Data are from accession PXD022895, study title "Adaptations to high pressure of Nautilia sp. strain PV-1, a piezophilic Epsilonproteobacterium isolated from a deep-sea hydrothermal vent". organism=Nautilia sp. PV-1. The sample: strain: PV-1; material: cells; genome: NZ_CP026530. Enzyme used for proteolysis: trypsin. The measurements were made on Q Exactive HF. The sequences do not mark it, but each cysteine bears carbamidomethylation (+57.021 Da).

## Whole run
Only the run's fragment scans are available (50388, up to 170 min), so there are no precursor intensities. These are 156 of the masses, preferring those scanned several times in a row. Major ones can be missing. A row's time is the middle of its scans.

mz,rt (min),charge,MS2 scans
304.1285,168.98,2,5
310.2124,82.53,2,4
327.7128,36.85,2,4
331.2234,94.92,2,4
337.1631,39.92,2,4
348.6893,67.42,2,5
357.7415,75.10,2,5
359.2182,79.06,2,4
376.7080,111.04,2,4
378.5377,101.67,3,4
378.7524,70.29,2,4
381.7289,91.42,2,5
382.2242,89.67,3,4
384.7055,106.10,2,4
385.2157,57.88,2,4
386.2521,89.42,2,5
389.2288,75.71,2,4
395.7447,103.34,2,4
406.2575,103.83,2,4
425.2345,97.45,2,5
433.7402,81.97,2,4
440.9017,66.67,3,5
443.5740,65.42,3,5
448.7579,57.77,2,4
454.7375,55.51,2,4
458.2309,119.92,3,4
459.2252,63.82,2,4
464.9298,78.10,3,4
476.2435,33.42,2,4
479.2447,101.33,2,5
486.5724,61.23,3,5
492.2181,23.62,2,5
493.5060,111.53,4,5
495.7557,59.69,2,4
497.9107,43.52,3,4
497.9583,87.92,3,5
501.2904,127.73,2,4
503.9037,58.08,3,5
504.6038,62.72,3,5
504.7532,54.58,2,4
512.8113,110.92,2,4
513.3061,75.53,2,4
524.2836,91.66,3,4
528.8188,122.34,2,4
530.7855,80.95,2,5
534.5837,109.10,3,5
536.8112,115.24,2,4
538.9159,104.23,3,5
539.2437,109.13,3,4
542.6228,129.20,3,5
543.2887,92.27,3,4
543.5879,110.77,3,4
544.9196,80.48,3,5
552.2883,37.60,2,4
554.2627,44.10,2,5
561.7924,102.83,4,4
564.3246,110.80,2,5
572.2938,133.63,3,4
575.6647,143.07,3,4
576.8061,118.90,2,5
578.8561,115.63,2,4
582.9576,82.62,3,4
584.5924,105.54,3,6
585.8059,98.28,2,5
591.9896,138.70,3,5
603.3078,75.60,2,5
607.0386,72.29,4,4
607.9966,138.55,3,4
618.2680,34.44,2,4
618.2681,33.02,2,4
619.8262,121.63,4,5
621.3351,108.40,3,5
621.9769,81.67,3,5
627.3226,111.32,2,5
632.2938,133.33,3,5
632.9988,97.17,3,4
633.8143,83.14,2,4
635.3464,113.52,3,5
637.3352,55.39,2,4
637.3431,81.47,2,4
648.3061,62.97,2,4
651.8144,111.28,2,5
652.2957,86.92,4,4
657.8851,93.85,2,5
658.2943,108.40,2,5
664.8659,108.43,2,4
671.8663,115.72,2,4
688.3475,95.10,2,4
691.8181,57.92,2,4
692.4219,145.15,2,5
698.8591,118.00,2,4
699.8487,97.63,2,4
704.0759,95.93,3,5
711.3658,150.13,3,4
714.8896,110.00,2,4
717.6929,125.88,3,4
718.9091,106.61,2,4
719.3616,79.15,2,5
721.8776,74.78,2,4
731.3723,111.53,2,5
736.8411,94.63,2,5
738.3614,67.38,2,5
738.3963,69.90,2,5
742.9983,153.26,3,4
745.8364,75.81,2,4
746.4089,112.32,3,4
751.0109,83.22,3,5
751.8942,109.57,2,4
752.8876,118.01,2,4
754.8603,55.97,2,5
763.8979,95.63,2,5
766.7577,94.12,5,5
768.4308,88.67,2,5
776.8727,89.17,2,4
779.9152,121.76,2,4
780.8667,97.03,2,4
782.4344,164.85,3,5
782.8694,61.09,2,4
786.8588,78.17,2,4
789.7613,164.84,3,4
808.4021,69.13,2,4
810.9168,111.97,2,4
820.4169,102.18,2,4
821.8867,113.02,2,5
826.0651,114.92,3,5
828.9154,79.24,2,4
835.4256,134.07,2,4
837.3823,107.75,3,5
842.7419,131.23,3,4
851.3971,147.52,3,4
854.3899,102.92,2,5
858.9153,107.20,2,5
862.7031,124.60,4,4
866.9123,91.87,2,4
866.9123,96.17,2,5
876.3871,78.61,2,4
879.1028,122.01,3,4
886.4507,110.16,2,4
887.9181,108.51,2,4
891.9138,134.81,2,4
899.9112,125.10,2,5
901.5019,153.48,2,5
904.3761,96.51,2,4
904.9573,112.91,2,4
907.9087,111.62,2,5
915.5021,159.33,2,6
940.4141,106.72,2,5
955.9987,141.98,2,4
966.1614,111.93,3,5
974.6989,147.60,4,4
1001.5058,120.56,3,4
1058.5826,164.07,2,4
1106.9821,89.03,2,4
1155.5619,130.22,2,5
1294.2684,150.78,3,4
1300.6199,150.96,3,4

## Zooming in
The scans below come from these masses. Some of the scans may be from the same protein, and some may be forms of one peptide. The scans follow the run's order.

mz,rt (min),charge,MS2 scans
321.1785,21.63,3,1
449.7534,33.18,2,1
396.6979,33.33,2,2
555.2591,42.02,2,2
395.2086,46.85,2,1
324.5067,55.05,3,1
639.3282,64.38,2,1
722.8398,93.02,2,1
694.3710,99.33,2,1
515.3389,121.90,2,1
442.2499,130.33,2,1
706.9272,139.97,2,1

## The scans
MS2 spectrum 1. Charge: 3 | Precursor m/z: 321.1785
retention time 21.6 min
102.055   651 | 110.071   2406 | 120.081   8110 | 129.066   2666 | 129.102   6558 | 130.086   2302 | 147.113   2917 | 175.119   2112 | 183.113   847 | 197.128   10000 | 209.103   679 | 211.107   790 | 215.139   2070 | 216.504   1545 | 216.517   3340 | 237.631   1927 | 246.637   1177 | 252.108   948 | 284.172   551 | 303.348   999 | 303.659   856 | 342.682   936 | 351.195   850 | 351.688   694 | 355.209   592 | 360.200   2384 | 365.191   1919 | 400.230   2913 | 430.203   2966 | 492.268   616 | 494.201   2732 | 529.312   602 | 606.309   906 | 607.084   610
ID: EILNHAHK [very high]
Labelled peaks: 129.102 = y1-H2O; 147.113 = y1; 110.071 = H immonium; 360.200 = y6²⁺; 130.086 = y1-NH3; 215.139 = a2; 365.191 = int LNH; 246.637 = y4²⁺; 606.309 = y5; 303.659 = y5²⁺; 351.688 = y6-NH3²⁺; 102.055 = a1; 492.268 = y4; 355.209 = y3; 284.172 = y2

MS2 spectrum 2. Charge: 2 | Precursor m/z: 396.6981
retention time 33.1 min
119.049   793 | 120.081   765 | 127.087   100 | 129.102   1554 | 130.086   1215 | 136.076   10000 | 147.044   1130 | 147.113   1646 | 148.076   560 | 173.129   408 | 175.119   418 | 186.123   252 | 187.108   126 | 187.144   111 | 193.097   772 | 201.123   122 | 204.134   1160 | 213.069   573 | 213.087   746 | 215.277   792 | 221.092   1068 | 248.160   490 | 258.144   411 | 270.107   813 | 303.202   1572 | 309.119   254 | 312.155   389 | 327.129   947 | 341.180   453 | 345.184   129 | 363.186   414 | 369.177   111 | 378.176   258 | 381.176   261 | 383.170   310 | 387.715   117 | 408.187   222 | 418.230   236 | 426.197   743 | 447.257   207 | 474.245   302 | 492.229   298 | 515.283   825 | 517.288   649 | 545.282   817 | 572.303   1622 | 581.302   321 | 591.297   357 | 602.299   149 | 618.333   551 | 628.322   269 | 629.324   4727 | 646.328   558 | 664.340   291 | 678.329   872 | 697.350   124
ID: YGGPDVGK [very high]
Labelled peaks: 136.076 = Y immonium; 629.324 = y7; 147.113 = y1; 572.303 = y6; 303.202 = y3; 129.102 = y1-H2O; 130.086 = y1-NH3; 204.134 = y2; 221.092 = b2; 327.129 = int GGPD; 515.283 = y5; 270.107 = int GPD; 193.097 = a2; 213.087 = int PD; 258.144 = y5²⁺; 312.155 = int PDV; 186.123 = y2-H2O; 418.230 = y4; 187.108 = y2-NH3; 369.177 = int GPDV

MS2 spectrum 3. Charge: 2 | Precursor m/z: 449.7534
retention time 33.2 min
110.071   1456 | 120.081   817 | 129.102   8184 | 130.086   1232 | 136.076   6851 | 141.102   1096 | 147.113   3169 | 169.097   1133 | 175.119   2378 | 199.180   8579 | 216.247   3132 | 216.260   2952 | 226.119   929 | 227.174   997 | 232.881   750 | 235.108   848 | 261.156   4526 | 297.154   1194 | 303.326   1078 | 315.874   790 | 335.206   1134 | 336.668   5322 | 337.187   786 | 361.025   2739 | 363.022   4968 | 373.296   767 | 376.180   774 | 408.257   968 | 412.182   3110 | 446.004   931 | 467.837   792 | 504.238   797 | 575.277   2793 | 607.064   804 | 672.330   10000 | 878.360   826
ID: ILPAQDNK [very high]
Labelled peaks: 672.330 = y6; 199.180 = a2; 129.102 = y1-H2O; 336.668 = y6²⁺; 261.156 = y2; 147.113 = y1; 412.182 = int PAQD; 575.277 = y5; 130.086 = y1-NH3; 297.154 = int PAQ; 169.097 = int PA; 141.102 = int PA-CO; 227.174 = b2; 504.238 = y4; 376.180 = y3

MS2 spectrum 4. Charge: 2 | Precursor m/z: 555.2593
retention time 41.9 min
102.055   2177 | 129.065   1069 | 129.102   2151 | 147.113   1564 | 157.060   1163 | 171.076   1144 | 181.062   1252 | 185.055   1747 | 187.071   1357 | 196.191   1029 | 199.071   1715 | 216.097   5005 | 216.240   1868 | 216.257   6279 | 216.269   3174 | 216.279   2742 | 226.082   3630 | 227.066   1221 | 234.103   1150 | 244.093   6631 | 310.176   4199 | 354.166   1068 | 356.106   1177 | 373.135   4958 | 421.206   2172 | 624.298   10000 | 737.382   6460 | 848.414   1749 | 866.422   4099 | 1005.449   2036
ID: (+42.01)-NSEVQAYEK [high] / (+42.01)-NSEVQAEYK [very low]
Labelled peaks (best match): 244.093 = b2; 737.382 = y6; 216.097 = a2; 373.135 = b3; 866.422 = y7; 226.082 = b2-H2O; 102.055 = E immonium; 421.206 = y3-H2O; 129.102 = y1-H2O; 848.414 = y7-H2O; 147.113 = y1; 227.066 = b2-NH3; 356.106 = b3-NH3; 157.060 = b1; 129.065 = a1

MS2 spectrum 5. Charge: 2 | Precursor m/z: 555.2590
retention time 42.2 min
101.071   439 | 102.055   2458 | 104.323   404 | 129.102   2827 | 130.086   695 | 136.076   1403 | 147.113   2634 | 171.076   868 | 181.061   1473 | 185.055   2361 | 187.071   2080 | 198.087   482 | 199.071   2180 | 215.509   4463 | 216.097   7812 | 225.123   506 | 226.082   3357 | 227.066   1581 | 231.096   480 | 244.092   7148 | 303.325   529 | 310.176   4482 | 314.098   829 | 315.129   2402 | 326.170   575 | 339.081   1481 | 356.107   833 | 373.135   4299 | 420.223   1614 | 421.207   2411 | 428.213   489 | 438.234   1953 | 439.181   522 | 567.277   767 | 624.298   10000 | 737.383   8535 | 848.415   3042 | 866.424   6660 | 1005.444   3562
Same precursor as scan 4 and at about the same time. The peaks in common include scan 4's b2, b3, y1, y6 and y7.
ID: (+42.01)-NSEVQAYEK [moderate] / (+42.01)-NSEVQAEYK [very low]
Labelled peaks (best match): 737.383 = y6; 216.097 = a2; 244.092 = b2; 866.424 = y7; 373.135 = b3; 226.082 = b2-H2O; 848.415 = y7-H2O; 129.102 = y1-H2O; 147.113 = y1; 102.055 = E immonium; 421.207 = y3-H2O; 227.066 = b2-NH3; 136.076 = Y immonium; 356.107 = b3-NH3; 130.086 = y1-NH3; 428.213 = int EVQA; 101.071 = Q immonium

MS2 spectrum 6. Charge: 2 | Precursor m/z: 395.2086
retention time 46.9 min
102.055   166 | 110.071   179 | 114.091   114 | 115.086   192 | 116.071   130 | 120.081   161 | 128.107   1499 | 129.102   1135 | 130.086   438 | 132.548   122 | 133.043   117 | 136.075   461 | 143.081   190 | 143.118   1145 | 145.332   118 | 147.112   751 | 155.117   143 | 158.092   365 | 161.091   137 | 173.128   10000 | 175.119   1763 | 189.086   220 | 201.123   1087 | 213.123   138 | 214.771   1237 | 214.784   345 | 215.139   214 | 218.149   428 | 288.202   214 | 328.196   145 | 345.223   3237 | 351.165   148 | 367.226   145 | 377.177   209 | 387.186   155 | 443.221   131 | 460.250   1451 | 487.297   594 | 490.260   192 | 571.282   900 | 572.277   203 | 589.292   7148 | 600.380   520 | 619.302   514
ID: SIEDGLR [high]
Labelled peaks: 173.128 = a2; 589.292 = y5; 345.223 = y3; 175.119 = y1; 460.250 = y4; 201.123 = b2; 571.282 = y5-H2O; 158.092 = y1-NH3; 288.202 = y2; 102.055 = E immonium; 328.196 = y3-NH3; 443.221 = y4-NH3

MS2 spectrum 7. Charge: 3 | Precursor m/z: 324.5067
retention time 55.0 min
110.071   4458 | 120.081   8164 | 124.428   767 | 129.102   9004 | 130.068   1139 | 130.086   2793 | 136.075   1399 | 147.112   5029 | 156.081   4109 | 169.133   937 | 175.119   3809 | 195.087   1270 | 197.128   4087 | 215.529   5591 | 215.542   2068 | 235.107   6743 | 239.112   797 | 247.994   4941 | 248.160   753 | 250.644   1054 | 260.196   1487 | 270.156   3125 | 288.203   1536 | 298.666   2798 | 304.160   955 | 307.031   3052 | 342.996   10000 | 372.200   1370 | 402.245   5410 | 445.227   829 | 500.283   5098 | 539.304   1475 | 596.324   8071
ID: IDFGHNIR [very high]
Labelled peaks: 120.081 = F immonium; 596.324 = y5; 402.245 = y3; 110.071 = H immonium; 175.119 = y1; 270.156 = y4²⁺; 298.666 = y5²⁺; 288.203 = y2; 539.304 = y4; 372.200 = y6²⁺

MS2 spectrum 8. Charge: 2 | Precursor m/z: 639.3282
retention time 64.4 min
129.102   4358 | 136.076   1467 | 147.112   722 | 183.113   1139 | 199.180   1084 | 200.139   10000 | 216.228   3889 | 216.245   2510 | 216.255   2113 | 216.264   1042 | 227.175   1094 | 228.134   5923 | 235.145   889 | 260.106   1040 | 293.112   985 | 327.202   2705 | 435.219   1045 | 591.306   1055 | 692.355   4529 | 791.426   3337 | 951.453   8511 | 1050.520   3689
ID: NLVCVTGVSGSGK [very high]
Labelled peaks: 200.139 = a2; 951.453 = y10; 228.134 = b2; 692.355 = y8; 129.102 = y1-H2O; 1050.520 = y11; 791.426 = y9; 327.202 = b3; 591.306 = y7; 435.219 = y5; 260.106 = int VC; 147.112 = y1

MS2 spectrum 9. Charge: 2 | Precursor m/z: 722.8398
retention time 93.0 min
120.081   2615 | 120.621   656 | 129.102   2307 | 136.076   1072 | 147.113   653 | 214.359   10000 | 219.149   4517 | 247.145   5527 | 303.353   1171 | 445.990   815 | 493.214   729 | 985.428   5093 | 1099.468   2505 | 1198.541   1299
ID: VFVNPNDDYSFK [high]
Labelled peaks: 247.145 = b2; 985.428 = y8; 219.149 = a2; 120.081 = F immonium; 1099.468 = y9; 129.102 = y1-H2O; 1198.541 = y10; 136.076 = Y immonium; 493.214 = y8²⁺; 147.113 = y1

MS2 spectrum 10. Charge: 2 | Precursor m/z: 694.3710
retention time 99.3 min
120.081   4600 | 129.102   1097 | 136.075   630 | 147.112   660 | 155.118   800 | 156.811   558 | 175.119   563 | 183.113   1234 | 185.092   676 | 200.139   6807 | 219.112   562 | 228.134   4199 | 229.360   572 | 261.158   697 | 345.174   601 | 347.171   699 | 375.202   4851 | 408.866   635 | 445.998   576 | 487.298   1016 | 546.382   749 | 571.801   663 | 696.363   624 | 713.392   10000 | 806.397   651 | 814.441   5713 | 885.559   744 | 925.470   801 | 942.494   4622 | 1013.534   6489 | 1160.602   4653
ID: NLFAQTPEAQLR [very high]
Labelled peaks: 713.392 = y6; 200.139 = a2; 1013.534 = y9; 814.441 = y7; 375.202 = b3; 1160.602 = y10; 942.494 = y8; 120.081 = F immonium; 228.134 = b2; 487.298 = y4; 925.470 = y8-NH3; 347.171 = int FAQ; 261.158 = int LF; 571.801 = y10-H2O²⁺; 696.363 = y6-NH3; 175.119 = y1; 219.112 = int FA

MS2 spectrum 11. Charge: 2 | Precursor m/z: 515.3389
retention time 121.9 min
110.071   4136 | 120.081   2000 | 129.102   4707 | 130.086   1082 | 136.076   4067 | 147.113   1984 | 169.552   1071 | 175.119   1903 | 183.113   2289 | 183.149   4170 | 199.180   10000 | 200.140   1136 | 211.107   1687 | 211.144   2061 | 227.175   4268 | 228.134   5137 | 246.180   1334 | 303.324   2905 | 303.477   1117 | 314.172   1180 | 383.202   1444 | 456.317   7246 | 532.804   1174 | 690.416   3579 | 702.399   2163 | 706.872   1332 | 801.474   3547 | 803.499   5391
ID: IIIYAPIVK [high]
Labelled peaks: 199.180 = a2; 456.317 = y4; 803.499 = y7; 129.102 = y1-H2O; 227.175 = b2; 183.149 = int PI-CO; 136.076 = Y immonium; 690.416 = y6; 211.144 = int PI; 147.113 = y1; 246.180 = y2; 130.086 = y1-NH3

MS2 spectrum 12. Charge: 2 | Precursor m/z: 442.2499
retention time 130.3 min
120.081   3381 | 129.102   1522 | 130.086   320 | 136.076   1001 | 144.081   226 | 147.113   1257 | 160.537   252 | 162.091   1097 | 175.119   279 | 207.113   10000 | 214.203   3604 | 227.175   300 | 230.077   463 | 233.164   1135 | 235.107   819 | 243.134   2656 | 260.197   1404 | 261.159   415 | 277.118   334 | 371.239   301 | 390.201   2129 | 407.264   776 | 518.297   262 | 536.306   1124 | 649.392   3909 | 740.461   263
ID: SFLEFIK [high]
Labelled peaks: 207.113 = a2; 649.392 = y5; 120.081 = F immonium; 243.134 = int LE; 390.201 = int FLE; 129.102 = y1-H2O; 260.197 = y2; 147.113 = y1; 233.164 = int FL-CO; 536.306 = y4; 235.107 = b2; 407.264 = y3; 261.159 = int FL; 277.118 = int EF; 130.086 = y1-NH3; 518.297 = y4-H2O

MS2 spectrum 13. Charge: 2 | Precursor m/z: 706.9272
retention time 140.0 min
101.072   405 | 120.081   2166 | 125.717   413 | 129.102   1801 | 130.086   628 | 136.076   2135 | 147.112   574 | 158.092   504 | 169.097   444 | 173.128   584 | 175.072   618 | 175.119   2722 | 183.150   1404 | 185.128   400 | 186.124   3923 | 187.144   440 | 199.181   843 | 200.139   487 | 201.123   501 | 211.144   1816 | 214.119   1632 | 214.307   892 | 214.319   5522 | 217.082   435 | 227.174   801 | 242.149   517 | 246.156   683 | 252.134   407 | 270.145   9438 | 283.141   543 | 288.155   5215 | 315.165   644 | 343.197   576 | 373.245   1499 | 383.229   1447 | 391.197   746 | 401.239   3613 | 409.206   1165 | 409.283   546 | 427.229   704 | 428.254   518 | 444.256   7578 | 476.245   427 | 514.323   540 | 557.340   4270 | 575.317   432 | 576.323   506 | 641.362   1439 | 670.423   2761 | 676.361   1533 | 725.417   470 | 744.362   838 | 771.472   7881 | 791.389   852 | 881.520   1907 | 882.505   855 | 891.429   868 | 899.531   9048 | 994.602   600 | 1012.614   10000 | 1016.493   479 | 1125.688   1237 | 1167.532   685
ID: SSLILQTLLPTAR [very high]
Labelled peaks: 1012.614 = y9; 270.145 = b3-H2O; 899.531 = y8; 771.472 = y7; 444.256 = y4; 288.155 = b3; 557.340 = y5; 401.239 = b4; 670.423 = y6; 175.119 = y1; 881.520 = y8-H2O; 211.144 = int LP; 373.245 = a4; 383.229 = b4-H2O; 183.150 = int LP-CO; 1125.688 = y10; 882.505 = y8-NH3; 199.181 = int LI-CO; 227.174 = int LI; 427.229 = y4-NH3; 246.156 = y2; 175.072 = b2; 994.602 = y9-H2O; 173.128 = int SL-CO; 343.197 = int LQT; 514.323 = b5; 242.149 = int LQ; 158.092 = y1-NH3; 201.123 = int SL; 725.417 = b7-H2O; 101.072 = Q immonium

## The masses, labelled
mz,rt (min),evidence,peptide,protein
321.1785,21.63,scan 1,EILNHAHK,uvrA
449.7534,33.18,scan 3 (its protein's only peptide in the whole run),ILPAQDNK,8-amino-7-oxononanoate synthase (B9L7F5) (rests on one peptide)
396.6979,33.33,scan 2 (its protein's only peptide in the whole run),YGGPDVGK,DUF302 domain-containing protein (B9L8F0) (rests on one peptide)
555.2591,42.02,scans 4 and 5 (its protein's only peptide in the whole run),(+42.01)-NSEVQAYEK,Uncharacterized protein (B9L9G4) (rests on one peptide)
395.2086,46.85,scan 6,SIEDGLR,DNA 3'-5' helicase (B9L8F6)
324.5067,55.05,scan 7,IDFGHNIR,DNA 3'-5' helicase (B9L8F6)
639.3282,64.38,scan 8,NLVCVTGVSGSGK,uvrA
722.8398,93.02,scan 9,VFVNPNDDYSFK,DNA 3'-5' helicase (B9L8F6)
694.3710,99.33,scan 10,NLFAQTPEAQLR,uvrA
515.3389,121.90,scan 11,IIIYAPIVK,uvrA
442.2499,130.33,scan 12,SFLEFIK,DNA 3'-5' helicase (B9L8F6)
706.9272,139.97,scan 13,SSLILQTLLPTAR,uvrA

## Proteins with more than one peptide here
- Scans 1, 8, 10, 11 and 13: 5 peptides of UvrABC system protein A (uvrA, B9L7W1, Nautilia profundicola). These scans cover residues 148-156, 624-657 and 703-714 of its 936 residues.
- Scans 6, 7, 9 and 12: 4 peptides of DNA 3'-5' helicase (NAMH_0496, B9L8F6, Nautilia profundicola). These scans cover residues 352-358, 387-398, 424-430 and 648-655 of its 665 residues.